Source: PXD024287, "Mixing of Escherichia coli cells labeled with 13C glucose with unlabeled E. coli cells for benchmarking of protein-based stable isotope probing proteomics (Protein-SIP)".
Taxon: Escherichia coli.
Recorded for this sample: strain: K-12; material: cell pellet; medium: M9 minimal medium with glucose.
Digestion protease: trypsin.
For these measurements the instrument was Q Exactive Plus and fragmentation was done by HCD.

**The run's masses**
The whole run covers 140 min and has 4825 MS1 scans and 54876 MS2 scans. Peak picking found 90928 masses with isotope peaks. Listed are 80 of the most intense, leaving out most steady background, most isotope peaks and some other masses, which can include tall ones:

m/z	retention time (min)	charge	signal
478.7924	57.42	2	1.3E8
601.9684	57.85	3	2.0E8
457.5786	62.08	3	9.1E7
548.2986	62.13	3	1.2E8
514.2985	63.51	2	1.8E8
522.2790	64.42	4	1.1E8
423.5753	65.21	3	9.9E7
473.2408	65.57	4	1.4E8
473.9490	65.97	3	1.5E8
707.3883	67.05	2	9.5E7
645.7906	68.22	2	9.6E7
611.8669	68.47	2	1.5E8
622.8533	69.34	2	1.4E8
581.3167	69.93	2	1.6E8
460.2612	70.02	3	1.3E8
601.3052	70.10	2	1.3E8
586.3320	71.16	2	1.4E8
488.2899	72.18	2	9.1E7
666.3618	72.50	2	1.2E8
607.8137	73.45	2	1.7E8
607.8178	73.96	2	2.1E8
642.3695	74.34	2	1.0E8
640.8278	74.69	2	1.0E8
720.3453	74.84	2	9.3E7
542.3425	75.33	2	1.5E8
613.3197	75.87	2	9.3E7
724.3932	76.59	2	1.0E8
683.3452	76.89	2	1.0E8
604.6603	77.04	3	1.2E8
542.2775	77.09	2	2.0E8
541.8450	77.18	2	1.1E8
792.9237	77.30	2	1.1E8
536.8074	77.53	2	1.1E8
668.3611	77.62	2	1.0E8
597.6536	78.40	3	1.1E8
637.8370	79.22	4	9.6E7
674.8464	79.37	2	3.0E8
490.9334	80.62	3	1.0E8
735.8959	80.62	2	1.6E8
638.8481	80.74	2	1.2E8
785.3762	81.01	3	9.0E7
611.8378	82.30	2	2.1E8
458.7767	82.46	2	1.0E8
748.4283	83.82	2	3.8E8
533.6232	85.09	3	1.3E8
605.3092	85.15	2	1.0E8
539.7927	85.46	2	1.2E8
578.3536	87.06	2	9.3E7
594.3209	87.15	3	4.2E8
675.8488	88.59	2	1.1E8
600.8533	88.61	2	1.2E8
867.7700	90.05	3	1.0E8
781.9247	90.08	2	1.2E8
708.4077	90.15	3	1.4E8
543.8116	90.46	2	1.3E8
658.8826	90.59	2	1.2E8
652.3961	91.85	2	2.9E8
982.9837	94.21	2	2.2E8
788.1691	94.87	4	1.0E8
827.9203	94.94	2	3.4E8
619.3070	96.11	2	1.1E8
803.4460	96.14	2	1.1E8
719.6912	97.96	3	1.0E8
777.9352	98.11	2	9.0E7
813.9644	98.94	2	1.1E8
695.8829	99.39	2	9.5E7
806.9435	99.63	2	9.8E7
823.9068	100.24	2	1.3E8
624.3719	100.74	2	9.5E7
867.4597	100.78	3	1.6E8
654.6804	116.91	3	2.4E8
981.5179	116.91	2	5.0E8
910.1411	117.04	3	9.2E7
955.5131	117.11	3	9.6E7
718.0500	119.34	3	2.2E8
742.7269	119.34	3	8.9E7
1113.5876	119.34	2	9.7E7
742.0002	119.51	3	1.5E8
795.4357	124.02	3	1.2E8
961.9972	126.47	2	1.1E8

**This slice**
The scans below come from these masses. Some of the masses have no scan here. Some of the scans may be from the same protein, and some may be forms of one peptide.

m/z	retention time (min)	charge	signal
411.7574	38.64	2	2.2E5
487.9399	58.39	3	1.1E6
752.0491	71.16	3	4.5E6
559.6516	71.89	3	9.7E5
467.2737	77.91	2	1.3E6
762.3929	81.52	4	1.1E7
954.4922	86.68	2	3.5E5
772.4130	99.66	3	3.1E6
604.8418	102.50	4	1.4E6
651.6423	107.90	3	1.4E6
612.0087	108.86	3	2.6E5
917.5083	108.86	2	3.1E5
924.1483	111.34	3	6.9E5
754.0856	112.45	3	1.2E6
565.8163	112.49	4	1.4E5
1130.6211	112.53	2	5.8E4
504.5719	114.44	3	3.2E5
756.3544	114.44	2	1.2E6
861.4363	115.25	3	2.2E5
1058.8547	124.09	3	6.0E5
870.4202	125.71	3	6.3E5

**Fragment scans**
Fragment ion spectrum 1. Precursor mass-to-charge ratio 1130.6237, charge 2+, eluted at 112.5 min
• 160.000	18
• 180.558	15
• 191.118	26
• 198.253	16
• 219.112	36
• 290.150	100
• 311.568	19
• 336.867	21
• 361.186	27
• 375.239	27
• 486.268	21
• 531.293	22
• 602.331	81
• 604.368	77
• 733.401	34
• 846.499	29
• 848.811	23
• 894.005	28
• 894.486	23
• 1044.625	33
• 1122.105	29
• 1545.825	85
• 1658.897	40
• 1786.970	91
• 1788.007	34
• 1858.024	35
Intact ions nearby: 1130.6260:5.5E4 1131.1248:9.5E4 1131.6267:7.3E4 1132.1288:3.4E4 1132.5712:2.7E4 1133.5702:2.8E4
Putative IDs:
1) FAALAGAIDEEKVVLESLGSIK (very strong, 99%)
Matched peaks: b3 at 290.15; y17 at 1786.97; y14 at 1545.83; b7 at 602.33; y6 at 604.37; y15 at 1658.90; b2 at 219.11; y18 at 1858.02; y7 at 733.40; y10 at 1044.63; y8 at 846.50; prec-NH3^2 at 1122.11; y17^2 at 894.01; a2 at 191.12; b6 at 531.29

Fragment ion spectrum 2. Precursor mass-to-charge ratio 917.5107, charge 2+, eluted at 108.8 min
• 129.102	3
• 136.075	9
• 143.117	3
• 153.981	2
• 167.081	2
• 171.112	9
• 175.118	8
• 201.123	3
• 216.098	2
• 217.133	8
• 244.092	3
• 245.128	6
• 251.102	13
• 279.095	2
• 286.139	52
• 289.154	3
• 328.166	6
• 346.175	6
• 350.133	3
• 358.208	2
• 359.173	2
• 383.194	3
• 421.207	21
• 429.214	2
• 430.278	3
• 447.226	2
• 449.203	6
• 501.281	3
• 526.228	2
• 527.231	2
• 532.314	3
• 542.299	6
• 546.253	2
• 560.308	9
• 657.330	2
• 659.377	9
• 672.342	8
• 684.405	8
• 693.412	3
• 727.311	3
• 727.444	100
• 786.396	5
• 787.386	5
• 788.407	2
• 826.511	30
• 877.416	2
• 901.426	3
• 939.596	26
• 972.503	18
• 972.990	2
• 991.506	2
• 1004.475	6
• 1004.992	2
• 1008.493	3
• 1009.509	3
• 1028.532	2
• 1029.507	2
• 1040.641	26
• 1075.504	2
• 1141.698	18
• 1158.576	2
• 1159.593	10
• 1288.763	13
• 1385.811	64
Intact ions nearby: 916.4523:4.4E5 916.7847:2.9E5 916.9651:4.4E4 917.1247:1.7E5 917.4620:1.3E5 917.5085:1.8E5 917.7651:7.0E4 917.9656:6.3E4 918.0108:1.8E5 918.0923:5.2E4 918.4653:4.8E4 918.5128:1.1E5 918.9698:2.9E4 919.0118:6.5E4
Putative IDs:
1) VADYPFTTLVPSLGVVR (very strong, 99%)
Matched peaks: y7 at 727.44; y13 at 1385.81; b3 at 286.14; y8 at 826.51; y10 at 1040.64; y9 at 939.60; a4 at 421.21; y11 at 1141.70; int DY-CO at 251.10; y12 at 1288.76; int PFTTL at 560.31; b2 at 171.11; int PFTTLV at 659.38; imm Y at 136.08; y13-H2O^2 at 684.41; y1 at 175.12; int PF-CO at 217.13; int PFT-H2O at 328.17; int PF at 245.13; int PFT at 346.18; b4 at 449.20; y4 at 430.28; int ADY at 350.13; y13^2 at 693.41; int SL at 201.12; a2 at 143.12; b9 at 1008.49; b8-H2O at 877.42; int DY at 279.10; b5 at 546.25

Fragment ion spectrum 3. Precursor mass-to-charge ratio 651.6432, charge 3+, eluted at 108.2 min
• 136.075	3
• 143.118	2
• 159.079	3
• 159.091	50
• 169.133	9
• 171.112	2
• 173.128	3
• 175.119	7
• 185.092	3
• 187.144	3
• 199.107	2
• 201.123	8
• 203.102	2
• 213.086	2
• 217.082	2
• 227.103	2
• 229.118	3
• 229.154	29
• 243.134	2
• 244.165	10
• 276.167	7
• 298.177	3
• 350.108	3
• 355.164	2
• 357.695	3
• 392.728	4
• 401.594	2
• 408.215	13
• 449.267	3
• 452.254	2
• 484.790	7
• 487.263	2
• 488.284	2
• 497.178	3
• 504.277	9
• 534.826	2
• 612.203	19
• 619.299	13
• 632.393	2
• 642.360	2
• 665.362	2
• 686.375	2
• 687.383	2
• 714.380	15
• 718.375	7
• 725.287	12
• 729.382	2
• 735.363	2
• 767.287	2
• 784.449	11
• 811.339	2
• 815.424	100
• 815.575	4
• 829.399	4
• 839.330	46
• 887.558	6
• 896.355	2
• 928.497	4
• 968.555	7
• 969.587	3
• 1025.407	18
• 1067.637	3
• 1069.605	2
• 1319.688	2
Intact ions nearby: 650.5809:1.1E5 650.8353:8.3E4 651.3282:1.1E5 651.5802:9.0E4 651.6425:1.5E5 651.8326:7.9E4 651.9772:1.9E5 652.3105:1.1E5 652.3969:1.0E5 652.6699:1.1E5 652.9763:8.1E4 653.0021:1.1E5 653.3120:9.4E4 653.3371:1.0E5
Putative IDs: none found

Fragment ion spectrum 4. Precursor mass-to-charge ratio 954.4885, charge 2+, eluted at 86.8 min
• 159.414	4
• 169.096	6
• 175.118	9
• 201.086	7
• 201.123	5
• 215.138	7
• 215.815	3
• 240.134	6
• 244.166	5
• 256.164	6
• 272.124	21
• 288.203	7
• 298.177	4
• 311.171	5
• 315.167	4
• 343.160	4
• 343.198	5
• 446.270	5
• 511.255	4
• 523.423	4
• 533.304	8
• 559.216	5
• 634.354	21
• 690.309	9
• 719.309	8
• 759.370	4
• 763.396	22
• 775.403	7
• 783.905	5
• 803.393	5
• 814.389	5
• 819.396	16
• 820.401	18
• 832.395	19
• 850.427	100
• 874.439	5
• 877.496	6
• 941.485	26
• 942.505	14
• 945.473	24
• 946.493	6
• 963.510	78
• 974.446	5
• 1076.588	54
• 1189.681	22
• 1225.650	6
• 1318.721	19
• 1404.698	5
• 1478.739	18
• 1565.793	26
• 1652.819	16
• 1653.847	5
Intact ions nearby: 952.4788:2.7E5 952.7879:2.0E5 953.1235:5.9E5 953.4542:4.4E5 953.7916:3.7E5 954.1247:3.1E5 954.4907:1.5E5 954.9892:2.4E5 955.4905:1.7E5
Putative IDs:
1) AAISSC(cam)ELLLSETSGTLR (very strong, 99%)
Matched peaks: y8 at 850.43; y9 at 963.51; y10 at 1076.59; y14 at 1565.79; b9 at 945.47; y7 at 763.40; y11 at 1189.68; y6 at 634.35; b8 at 832.40; y12 at 1318.72; y13 at 1478.74; y15 at 1652.82; y1 at 175.12; y5 at 533.30; b7 at 719.31; int TL at 215.14; y2 at 288.20; y9-NH3 at 946.49; b3 at 256.16; b4 at 343.20; int IS at 201.12; y4 at 446.27; y16-H2O^2 at 874.44

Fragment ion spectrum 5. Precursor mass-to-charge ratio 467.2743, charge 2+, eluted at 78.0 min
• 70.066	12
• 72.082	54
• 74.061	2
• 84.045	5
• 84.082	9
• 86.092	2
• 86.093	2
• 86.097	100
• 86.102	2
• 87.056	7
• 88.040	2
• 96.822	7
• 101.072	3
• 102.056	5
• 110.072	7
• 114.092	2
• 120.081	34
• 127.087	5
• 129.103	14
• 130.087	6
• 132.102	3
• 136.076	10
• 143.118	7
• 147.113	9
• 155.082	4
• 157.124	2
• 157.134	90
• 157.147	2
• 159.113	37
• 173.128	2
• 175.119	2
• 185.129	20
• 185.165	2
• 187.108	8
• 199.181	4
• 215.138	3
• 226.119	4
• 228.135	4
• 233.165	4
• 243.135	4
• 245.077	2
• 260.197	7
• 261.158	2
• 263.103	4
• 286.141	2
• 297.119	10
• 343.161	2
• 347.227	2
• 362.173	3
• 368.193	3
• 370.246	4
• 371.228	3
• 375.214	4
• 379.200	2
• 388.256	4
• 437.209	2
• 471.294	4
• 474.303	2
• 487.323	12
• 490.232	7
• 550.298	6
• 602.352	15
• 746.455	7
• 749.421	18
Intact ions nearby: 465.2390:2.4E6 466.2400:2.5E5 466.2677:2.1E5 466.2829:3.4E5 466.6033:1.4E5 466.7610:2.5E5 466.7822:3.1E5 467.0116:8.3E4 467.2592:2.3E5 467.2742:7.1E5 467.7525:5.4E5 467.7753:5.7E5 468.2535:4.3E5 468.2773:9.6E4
Putative IDs:
1) ALFDVQIK (very strong, 99%)
Matched peaks: imm L/I at 86.10; a2 at 157.13; imm V at 72.08; imm F at 120.08; b2 at 185.13; y6 at 749.42; y5 at 602.35; y1-H2O at 129.10; y4 at 487.32; y1 at 147.11; imm K-NH3 at 84.08; int FDVQ at 490.23; y2 at 260.20; y1-NH3 at 130.09; imm Q-NH3 at 84.05; int FD at 263.10; int LF-CO at 233.17; y3-H2O at 370.25; y6^2 at 375.21; y3 at 388.26; int VQ at 228.14; y3-NH3 at 371.23; int FDV at 362.17; imm Q at 101.07; int DVQ at 343.16; imm D at 88.04; int LF at 261.16

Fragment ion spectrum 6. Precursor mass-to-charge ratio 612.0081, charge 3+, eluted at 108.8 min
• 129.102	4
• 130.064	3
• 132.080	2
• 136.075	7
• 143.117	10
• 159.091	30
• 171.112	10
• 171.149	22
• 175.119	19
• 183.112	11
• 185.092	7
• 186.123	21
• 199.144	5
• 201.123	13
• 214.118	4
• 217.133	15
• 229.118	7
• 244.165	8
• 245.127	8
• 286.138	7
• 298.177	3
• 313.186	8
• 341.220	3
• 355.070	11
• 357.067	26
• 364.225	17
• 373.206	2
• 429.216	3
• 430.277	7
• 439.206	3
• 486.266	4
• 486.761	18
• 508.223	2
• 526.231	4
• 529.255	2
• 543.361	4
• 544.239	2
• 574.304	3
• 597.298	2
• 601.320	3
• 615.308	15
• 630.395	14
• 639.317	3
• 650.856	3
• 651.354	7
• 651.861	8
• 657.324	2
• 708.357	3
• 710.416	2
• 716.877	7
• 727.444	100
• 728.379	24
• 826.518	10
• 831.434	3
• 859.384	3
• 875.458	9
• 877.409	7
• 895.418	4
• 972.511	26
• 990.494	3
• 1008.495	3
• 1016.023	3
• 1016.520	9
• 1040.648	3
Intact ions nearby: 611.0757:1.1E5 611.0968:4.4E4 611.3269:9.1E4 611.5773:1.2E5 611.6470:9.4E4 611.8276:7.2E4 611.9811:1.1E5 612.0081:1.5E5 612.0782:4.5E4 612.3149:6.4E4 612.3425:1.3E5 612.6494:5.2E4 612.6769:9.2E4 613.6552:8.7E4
Same neutral mass as scan 2, in a different charge state and at about the same time. The peaks in common include that scan's b2, b3, b9, y1, y4, y7, y8 and y10.
Putative IDs:
1) VADYPFTTLVPSLGVVR (very strong, 99%)
Matched peaks: y7 at 727.44; y1 at 175.12; y7^2 at 364.23; y6 at 630.40; y8 at 826.52; b2 at 171.11; a2 at 143.12; b8-H2O at 877.41; imm Y at 136.08; y4 at 430.28; b3 at 286.14; y5 at 543.36; b8 at 895.42; int PSL at 298.18; b9-H2O at 990.49; b9 at 1008.50; y10 at 1040.65; y7-NH3 at 710.42

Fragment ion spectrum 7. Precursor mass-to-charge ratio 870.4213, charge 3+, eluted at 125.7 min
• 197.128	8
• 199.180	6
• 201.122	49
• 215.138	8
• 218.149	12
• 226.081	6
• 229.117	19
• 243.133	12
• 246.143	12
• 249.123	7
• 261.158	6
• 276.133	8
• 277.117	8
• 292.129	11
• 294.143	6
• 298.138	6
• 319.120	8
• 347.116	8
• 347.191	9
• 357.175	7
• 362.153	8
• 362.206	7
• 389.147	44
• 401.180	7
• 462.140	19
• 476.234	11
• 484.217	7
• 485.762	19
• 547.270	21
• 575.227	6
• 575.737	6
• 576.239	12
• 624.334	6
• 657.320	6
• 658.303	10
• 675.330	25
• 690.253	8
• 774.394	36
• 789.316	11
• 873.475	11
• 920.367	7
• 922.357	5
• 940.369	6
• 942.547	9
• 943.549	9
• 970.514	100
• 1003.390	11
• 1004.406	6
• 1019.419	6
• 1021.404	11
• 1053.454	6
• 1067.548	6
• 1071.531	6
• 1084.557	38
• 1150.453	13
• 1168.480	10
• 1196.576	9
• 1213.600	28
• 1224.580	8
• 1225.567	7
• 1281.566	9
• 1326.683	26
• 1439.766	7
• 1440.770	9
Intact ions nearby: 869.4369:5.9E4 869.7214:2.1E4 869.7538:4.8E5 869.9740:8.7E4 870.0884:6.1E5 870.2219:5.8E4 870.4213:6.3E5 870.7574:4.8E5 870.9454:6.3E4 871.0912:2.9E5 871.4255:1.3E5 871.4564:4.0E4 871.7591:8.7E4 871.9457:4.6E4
Putative IDs:
1) DLC(cam)WDVMTFIIENPVVQAEEAK as its M+2 isotope (very strong, 99%)
Matched peaks: y9 at 970.51; a2 at 201.12; b3 at 389.15; y10 at 1084.56; y7 at 774.39; y11 at 1213.60; y12 at 1326.68; y6 at 675.33; y5 at 547.27; int C(cam)WD at 462.14; b2 at 229.12; y9^2 at 485.76; int IE at 243.13; y2 at 218.15; b8-H2O at 1003.39; y4 at 476.23; b8 at 1021.40; b6 at 789.32; y6-NH3 at 658.30; b9 at 1168.48; b10 at 1281.57; y13 13C at 1440.77; y11-NH3 at 1196.58; y3 at 347.19; int IE-CO at 215.14; int PV at 197.13; b5 at 690.25; int C(cam)W at 347.12; int C(cam)W-CO at 319.12; int WDV at 401.18; int IEN at 357.18; b7 at 920.37; int TF at 249.12; int TFI at 362.21; y13 at 1439.77; int FI at 261.16; y6-H2O at 657.32; b4 at 575.23; int PVVQAE at 624.33

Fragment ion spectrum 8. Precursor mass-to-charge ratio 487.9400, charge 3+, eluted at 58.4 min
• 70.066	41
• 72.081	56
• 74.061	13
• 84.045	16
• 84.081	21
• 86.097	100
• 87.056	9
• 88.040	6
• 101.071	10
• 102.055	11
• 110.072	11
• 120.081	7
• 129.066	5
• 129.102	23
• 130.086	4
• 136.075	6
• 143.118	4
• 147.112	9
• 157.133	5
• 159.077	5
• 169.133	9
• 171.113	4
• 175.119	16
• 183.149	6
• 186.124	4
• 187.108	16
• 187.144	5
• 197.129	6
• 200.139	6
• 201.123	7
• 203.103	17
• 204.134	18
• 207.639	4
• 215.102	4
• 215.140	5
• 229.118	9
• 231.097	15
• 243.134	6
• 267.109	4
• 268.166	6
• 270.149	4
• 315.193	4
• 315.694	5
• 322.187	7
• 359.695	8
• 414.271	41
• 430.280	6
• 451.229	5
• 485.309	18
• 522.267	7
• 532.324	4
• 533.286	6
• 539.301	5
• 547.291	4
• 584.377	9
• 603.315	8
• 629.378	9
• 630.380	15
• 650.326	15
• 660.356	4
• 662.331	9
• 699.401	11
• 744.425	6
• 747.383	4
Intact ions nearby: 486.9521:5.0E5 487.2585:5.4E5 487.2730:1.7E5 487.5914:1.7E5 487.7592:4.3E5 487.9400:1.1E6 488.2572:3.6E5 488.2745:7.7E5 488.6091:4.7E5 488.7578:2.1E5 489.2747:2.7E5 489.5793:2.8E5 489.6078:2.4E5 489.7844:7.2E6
Putative IDs:
1) LAHEAQLDVAPLGK (very strong, 99%)
Matched peaks: imm L/I at 86.10; imm V at 72.08; imm P at 70.07; y4 at 414.27; y1-H2O at 129.10; imm K-NH3 at 84.08; y2 at 204.13; y5 at 485.31; y2-NH3 at 187.11; imm E-H2O at 84.05; b6 at 650.33; y1^2 at 74.06; imm H at 110.07; y7 at 699.40; imm E at 102.06; imm Q at 101.07; int LD at 229.12; y1 at 147.11; y6 at 584.38; b3 at 322.19; b5 at 522.27; int LD-CO at 201.12; int VAP at 268.17; imm D at 88.04; b4 at 451.23; a2 at 157.13; y4^2 at 207.64; y2-H2O at 186.12; int VA-CO at 143.12; y1-NH3 at 130.09; int VA at 171.11; int DV at 215.10; int HE at 267.11

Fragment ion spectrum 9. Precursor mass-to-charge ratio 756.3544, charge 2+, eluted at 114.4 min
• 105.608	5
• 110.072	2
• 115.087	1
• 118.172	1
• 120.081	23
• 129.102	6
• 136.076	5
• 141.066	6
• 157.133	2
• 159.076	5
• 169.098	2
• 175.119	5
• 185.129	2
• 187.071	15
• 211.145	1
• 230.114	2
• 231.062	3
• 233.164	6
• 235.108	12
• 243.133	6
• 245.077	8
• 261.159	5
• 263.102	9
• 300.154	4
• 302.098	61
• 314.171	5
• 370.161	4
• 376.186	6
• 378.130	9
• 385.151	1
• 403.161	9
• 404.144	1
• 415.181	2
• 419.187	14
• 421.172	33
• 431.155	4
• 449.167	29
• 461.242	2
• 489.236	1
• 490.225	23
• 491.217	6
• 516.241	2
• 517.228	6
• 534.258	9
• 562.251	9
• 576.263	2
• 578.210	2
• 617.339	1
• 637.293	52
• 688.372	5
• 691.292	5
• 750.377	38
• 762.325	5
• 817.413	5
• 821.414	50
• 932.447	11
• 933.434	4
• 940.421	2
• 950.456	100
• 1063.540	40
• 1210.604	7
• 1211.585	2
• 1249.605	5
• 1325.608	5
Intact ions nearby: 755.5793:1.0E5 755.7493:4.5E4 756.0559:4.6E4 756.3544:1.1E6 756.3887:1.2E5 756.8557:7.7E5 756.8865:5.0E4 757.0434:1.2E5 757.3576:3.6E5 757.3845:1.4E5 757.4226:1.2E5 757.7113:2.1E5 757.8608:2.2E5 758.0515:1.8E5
Putative IDs:
1) ADDFIEALFARED (very strong, 99%)
Matched peaks: y8 at 950.46; b3 at 302.10; y5 at 637.29; y7 at 821.41; y9 at 1063.54; y6 at 750.38; a4 at 421.17; b4 at 449.17; y4 at 490.23; imm F at 120.08; b2 at 187.07; y3 at 419.19; int DF-CO at 235.11; y8-H2O at 932.45; int DF at 263.10; int DDF at 378.13; a5 at 534.26; b5 at 562.25; y2-H2O at 245.08; y10 at 1210.60; int FI-CO at 233.16; int DFI at 376.19; int IE at 243.13; b7 at 762.33; a2 at 159.08; b6 at 691.29; int FI at 261.16; int IEA at 314.17; b4-H2O at 431.16; y8-NH3 at 933.43; int DD at 231.06; int FIEA at 461.24; int AL at 185.13; int AL-CO at 157.13

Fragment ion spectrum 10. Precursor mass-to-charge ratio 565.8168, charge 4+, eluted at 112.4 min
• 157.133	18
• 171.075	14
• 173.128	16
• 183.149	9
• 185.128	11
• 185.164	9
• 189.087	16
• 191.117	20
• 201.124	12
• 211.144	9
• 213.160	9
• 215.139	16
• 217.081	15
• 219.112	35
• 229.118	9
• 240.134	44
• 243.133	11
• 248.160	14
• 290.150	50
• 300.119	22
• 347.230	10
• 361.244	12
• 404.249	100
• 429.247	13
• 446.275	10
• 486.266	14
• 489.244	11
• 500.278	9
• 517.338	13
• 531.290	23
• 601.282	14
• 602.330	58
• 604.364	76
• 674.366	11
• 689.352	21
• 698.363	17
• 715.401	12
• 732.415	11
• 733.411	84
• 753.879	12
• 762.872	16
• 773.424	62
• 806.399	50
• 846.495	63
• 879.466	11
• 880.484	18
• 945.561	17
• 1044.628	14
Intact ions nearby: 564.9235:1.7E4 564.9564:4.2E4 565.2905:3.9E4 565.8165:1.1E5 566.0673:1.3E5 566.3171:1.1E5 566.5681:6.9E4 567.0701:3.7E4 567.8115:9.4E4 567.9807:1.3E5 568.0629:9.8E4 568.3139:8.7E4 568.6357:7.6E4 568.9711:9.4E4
The same neutral mass as scan 1, in a different charge state and at about the same time. Recurring here: that scan's b2, b3, b6, b7, y6, y7, y8 and y10.
Putative IDs:
1) FAALAGAIDEEKVVLESLGSIK (very strong, 99%)
Matched peaks: y4 at 404.25; y7 at 733.41; y6 at 604.36; y8 at 846.50; y14^2 at 773.42; b7 at 602.33; b3 at 290.15; b2 at 219.11; b6 at 531.29; a2 at 191.12; int AL-CO at 157.13; y9 at 945.56; int SL-CO at 173.13; int LE-CO at 215.14; int ES-CO at 189.09; int ES at 217.08; y10 at 1044.63; y5 at 517.34; b8 at 715.40; int SL at 201.12; int AL at 185.13; int LE at 243.13; y3 at 347.23; int VL-CO at 185.16; int ID at 229.12; int VL at 213.16

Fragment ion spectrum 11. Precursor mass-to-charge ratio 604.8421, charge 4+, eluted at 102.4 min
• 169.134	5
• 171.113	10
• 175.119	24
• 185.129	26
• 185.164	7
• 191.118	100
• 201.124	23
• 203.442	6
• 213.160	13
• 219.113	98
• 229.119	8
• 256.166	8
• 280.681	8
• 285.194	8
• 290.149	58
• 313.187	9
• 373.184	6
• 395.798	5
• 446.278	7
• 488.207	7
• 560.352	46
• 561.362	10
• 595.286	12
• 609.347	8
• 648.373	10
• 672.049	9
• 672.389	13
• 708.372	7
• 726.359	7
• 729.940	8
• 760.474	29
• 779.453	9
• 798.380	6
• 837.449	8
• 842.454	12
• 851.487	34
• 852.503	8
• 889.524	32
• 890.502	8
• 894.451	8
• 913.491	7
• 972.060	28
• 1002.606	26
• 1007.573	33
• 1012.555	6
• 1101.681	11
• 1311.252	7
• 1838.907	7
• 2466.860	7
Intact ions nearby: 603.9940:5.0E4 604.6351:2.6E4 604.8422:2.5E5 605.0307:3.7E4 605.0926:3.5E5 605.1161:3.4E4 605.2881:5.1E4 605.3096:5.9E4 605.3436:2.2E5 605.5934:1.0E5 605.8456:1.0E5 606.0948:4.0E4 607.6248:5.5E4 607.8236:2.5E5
Compared with scan 10, the neutral mass is about 156.10 Da heavier. The peaks in common include scan 10's b2 and b3. Shifted by that mass: that scan's y4 to 560.35 (y5 here), y6 to 760.47 (y7 here), y7 to 889.52 (y8 here), y8 to 1002.61 (y9 here), y9 to 1101.68 (y10 here).
Putative IDs:
1) FAALAGAIDEEKVVLESLGSIKR (very strong, 99%)
Matched peaks: a2 at 191.12; b2 at 219.11; b3 at 290.15; y5 at 560.35; y15^2 at 851.49; y19^2 at 1007.57; y8 at 889.52; y7 at 760.47; y18^2 at 972.06; int AL at 185.13; y9 at 1002.61; y1 at 175.12; int SL at 201.12; int VL at 213.16; y19^3 13C at 672.39; y15-H2O^2 at 842.45; y10 at 1101.68; y18^3 at 648.37; int LG at 171.11; y19^3 at 672.05; int AAL at 256.17; int ID at 229.12; y5^2 at 280.68

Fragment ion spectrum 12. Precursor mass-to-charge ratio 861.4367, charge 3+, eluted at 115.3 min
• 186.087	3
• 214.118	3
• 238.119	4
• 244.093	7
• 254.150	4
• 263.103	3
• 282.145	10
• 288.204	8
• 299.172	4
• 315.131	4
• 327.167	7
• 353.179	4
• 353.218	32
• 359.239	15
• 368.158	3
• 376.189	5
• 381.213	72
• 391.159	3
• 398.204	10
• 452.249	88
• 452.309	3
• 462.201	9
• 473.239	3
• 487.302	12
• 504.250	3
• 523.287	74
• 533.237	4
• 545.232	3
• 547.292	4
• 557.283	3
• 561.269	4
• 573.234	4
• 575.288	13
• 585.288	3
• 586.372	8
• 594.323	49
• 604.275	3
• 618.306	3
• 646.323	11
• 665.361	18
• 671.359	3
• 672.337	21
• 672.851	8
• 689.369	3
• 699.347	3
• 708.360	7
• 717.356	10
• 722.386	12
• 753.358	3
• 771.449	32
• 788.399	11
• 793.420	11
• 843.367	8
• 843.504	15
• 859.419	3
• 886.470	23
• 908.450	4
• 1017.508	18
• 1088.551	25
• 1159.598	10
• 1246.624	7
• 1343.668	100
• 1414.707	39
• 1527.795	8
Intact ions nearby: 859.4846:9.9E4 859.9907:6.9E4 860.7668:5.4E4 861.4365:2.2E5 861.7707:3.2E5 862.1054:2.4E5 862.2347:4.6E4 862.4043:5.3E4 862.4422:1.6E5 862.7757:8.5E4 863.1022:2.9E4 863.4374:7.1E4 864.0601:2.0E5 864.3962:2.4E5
Putative IDs:
1) (pyro)-QAVVAAAAGADFIAPSAAMDGQVQAIR (very strong, 99%)
Matched peaks: y13 at 1343.67; b5 at 452.25; b6 at 523.29; b4 at 381.21; b7 at 594.32; y14 at 1414.71; y7 at 771.45; a4 at 353.22; y10 at 1088.55; y8 at 886.47; y13^2 at 672.34; y9 at 1017.51; b8 at 665.36; y3 at 359.24; y4 at 487.30; b9 at 722.39; b10 at 793.42; b3 at 282.15; y11 at 1159.60; y15 at 1527.80; y2 at 288.20; y5 at 586.37; int GAD at 244.09; int APSA at 327.17; y12 at 1246.62; int DFI at 376.19; a3 at 254.15; int AGAD at 315.13; int PSAAMD at 573.23; b11 at 908.45; int VQA at 299.17; int GQ at 186.09; int GADF at 391.16; int AAA at 214.12; int DF at 263.10; y14-NH3^2 at 699.35

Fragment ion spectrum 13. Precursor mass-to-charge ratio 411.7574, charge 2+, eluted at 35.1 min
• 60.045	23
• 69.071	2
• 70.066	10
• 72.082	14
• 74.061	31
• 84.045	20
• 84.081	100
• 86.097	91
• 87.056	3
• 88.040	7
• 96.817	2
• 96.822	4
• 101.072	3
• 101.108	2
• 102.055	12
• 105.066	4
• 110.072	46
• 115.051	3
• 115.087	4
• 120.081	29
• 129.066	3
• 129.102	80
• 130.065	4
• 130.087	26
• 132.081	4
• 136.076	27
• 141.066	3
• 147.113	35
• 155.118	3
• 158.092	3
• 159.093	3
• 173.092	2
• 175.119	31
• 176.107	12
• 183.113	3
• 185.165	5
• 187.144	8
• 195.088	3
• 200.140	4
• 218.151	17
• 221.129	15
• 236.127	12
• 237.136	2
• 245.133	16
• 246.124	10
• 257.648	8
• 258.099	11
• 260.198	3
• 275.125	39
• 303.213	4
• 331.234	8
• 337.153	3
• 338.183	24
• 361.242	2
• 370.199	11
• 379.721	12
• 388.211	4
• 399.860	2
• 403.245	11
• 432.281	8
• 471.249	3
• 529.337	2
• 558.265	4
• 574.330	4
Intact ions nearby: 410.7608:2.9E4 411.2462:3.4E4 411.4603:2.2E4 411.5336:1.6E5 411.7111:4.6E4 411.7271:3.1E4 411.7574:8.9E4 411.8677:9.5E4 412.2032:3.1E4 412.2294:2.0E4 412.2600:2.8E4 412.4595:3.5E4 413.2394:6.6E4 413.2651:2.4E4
Putative IDs:
1) KAYVTLK (strong, 90%)
Matched peaks: imm K-NH3 at 84.08; imm L/I at 86.10; y1-H2O at 129.10; y1 at 147.11; imm T at 74.06; imm Y at 136.08; y1-NH3 at 130.09; imm V at 72.08; prec-NH3^2 at 403.25; b2 at 200.14; b2-NH3 at 183.11; y2 at 260.20; y3 at 361.24; a1 at 101.11

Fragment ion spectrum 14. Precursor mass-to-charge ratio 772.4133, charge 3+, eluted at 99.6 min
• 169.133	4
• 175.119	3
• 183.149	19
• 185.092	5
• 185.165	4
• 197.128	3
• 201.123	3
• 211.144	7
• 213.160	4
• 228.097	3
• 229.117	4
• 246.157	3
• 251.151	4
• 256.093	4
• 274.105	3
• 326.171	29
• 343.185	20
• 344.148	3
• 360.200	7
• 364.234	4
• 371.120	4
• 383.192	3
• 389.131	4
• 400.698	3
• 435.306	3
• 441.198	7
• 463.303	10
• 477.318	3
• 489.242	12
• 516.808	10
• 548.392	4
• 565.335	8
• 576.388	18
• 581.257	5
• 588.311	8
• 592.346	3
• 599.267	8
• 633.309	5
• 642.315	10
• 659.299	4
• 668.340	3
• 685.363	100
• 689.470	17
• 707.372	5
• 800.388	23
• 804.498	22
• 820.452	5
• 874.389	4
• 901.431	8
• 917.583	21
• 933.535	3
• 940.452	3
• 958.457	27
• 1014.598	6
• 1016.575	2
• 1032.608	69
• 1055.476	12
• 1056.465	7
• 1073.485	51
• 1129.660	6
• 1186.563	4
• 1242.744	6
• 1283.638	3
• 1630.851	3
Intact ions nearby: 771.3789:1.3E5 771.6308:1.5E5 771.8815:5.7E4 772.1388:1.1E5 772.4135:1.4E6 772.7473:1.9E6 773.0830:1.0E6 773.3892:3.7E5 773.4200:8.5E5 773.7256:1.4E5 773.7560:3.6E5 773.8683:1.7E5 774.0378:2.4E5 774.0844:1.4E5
Putative IDs:
1) VLLHLIDIDPIDGTDPVENAR (very strong, 99%)
Matched peaks: y6 at 685.36; b9 at 1032.61; y10 at 1073.49; int IDP at 326.17; y9 at 958.46; y7 at 800.39; b7 at 804.50; b8 at 917.58; y6^2 at 343.19; int PI-CO at 183.15; b5 at 576.39; b6 at 689.47; y10-H2O at 1055.48; y4 at 489.24; b4 at 463.30; y12^2 at 642.32; b9^2 at 516.81; y5 at 588.31; int PIDGTD at 599.27; y8 at 901.43; b10^2 at 565.34; int DIDP at 441.20; y10-NH3 at 1056.47; int PI at 211.14; y3 at 360.20; b9-H2O at 1014.60; b10 at 1129.66; b11 at 1242.74; y12-H2O^2 at 633.31; int ID at 229.12; y11 at 1186.56; a2 at 185.17; a5 at 548.39; int DGTD at 389.13; b2 at 213.16; int DGT-H2O at 256.09; int LLH at 364.23; int PV-CO at 169.13; int LH at 251.15; y9-H2O at 940.45; int ID-CO at 201.12; y7^2 at 400.70; y1 at 175.12; int PIDG at 383.19; y2 at 246.16; a4 at 435.31; int DID at 344.15; int DGT at 274.11; int PV at 197.13; y6-NH3 at 668.34; int LLHL at 477.32

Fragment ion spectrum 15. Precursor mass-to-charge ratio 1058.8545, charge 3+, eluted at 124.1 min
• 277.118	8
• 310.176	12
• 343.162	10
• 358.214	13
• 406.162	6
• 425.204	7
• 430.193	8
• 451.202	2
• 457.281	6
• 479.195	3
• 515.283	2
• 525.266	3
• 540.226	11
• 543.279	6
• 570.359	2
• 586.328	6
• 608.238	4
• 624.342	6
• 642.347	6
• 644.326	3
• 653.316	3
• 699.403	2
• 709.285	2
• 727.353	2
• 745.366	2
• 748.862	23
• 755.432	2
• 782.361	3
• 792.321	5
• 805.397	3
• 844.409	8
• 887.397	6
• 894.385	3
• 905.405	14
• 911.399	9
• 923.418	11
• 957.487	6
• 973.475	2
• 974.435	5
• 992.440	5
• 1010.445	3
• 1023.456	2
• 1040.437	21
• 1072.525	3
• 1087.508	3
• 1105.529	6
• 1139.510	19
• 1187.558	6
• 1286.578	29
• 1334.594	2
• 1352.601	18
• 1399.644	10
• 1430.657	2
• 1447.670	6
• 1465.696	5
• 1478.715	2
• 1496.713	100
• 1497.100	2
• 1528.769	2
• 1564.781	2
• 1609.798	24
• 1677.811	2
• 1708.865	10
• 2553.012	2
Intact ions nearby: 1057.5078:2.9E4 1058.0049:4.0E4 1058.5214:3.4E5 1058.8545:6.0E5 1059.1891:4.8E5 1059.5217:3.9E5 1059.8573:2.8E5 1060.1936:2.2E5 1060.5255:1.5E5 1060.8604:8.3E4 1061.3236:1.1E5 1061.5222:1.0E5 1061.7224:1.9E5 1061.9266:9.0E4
Putative IDs:
1) AMFEETTLSLNDLVLPIFVEEEIDDYK as its M+1 isotope (very strong, 99%)
Matched peaks: y12 at 1496.71; y10 at 1286.58; y13 at 1609.80; y12^2 at 748.86; y8 at 1040.44; y9 at 1139.51; b12 at 1352.60; b8-H2O at 905.41; int PIF at 358.21; y2 at 310.18; y4 at 540.23; b8 at 923.42; int LND at 343.16; y14 at 1708.87; y7 at 911.40; int SLND at 430.19; int FE at 277.12; y3 at 425.20; b10-H2O at 1105.53; int PIFV at 457.28; b13-H2O at 1447.67; int FEE at 406.16; b13 at 1465.70; b7-H2O at 792.32; b9-H2O at 992.44; b5 at 608.24; b9 at 1010.45; y5 at 653.32; y13^2 at 805.40; b4 at 479.20; y6 at 782.36; b6 at 709.29; a4 at 451.20; b12-H2O at 1334.59; y12-H2O at 1478.72

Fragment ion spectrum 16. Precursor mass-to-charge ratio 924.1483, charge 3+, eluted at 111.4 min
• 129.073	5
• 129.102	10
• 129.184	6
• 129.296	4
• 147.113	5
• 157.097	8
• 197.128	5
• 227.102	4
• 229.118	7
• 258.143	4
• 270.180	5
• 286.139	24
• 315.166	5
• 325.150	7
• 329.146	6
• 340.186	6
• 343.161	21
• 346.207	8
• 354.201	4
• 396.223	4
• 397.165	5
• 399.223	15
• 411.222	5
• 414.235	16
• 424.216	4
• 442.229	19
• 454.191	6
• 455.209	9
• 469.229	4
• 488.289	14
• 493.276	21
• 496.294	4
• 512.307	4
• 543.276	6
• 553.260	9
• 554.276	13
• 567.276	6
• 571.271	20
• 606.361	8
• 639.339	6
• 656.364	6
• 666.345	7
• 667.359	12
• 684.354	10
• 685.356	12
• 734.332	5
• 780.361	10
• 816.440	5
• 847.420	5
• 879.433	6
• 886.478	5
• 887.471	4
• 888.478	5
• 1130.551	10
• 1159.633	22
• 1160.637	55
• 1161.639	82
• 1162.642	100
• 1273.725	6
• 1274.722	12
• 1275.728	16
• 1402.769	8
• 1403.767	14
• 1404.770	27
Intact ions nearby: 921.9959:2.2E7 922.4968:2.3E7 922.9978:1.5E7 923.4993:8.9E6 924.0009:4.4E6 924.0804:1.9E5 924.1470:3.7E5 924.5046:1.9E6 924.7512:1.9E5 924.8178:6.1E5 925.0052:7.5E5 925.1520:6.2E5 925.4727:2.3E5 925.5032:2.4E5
Putative IDs:
1) LAQEYEIPLAQTVAIGDGANDLPMIK (weak, 55%)
Matched peaks: b4 at 442.23; a4 at 414.24; y4 at 488.29; y1-H2O at 129.10; y11 at 1130.55; y1 at 147.11; b6 at 734.33; b7 at 847.42; b4-H2O at 424.22

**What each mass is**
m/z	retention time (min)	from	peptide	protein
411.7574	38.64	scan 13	KAYVTLK	rplW
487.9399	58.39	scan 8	LAHEAQLDVAPLGK	serB
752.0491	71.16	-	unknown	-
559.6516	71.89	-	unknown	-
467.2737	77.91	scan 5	ALFDVQIK	glgP
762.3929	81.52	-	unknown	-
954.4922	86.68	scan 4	AAISSC(cam)ELLLSETSGTLR	mukF
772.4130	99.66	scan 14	VLLHLIDIDPIDGTDPVENAR	obg (or a close relative)
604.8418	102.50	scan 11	FAALAGAIDEEKVVLESLGSIKR	hemB
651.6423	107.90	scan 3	unknown	-
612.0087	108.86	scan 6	VADYPFTTLVPSLGVVR	obg (or a close relative)
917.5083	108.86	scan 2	VADYPFTTLVPSLGVVR	obg (or a close relative)
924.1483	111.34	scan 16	LAQEYEIPLAQTVAIGDGANDLPMIK (uncertain)	serB, if the peptide is right
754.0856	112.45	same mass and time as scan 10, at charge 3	FAALAGAIDEEKVVLESLGSIK	hemB
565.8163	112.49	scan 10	FAALAGAIDEEKVVLESLGSIK	hemB
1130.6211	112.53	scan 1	FAALAGAIDEEKVVLESLGSIK	hemB
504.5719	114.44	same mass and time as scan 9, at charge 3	ADDFIEALFARED	ftsY
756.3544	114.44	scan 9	ADDFIEALFARED	ftsY
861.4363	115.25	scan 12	(pyro)-QAVVAAAAGADFIAPSAAMDGQVQAIR	hemB
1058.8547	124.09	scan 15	AMFEETTLSLNDLVLPIFVEEEIDDYK as its M+1 isotope	hemB
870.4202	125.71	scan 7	DLC(cam)WDVMTFIIENPVVQAEEAK as its M+2 isotope	obg (or a close relative)

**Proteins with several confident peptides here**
- Scans 1, 10, 11, 12 and 15: 4 peptides of Delta-aminolevulinic acid dehydratase (hemB, P0ACB2). These scans cover residues 19-45, 150-176 and 281-303 of its 324 residues.
- Scans 2, 6, 7 and 14: 3 peptides of GTPase Obg (obg, Q8X9K7). These scans cover residues 186-202, 240-260 and 323-344 of its 390 residues. Each could also come from a close relative.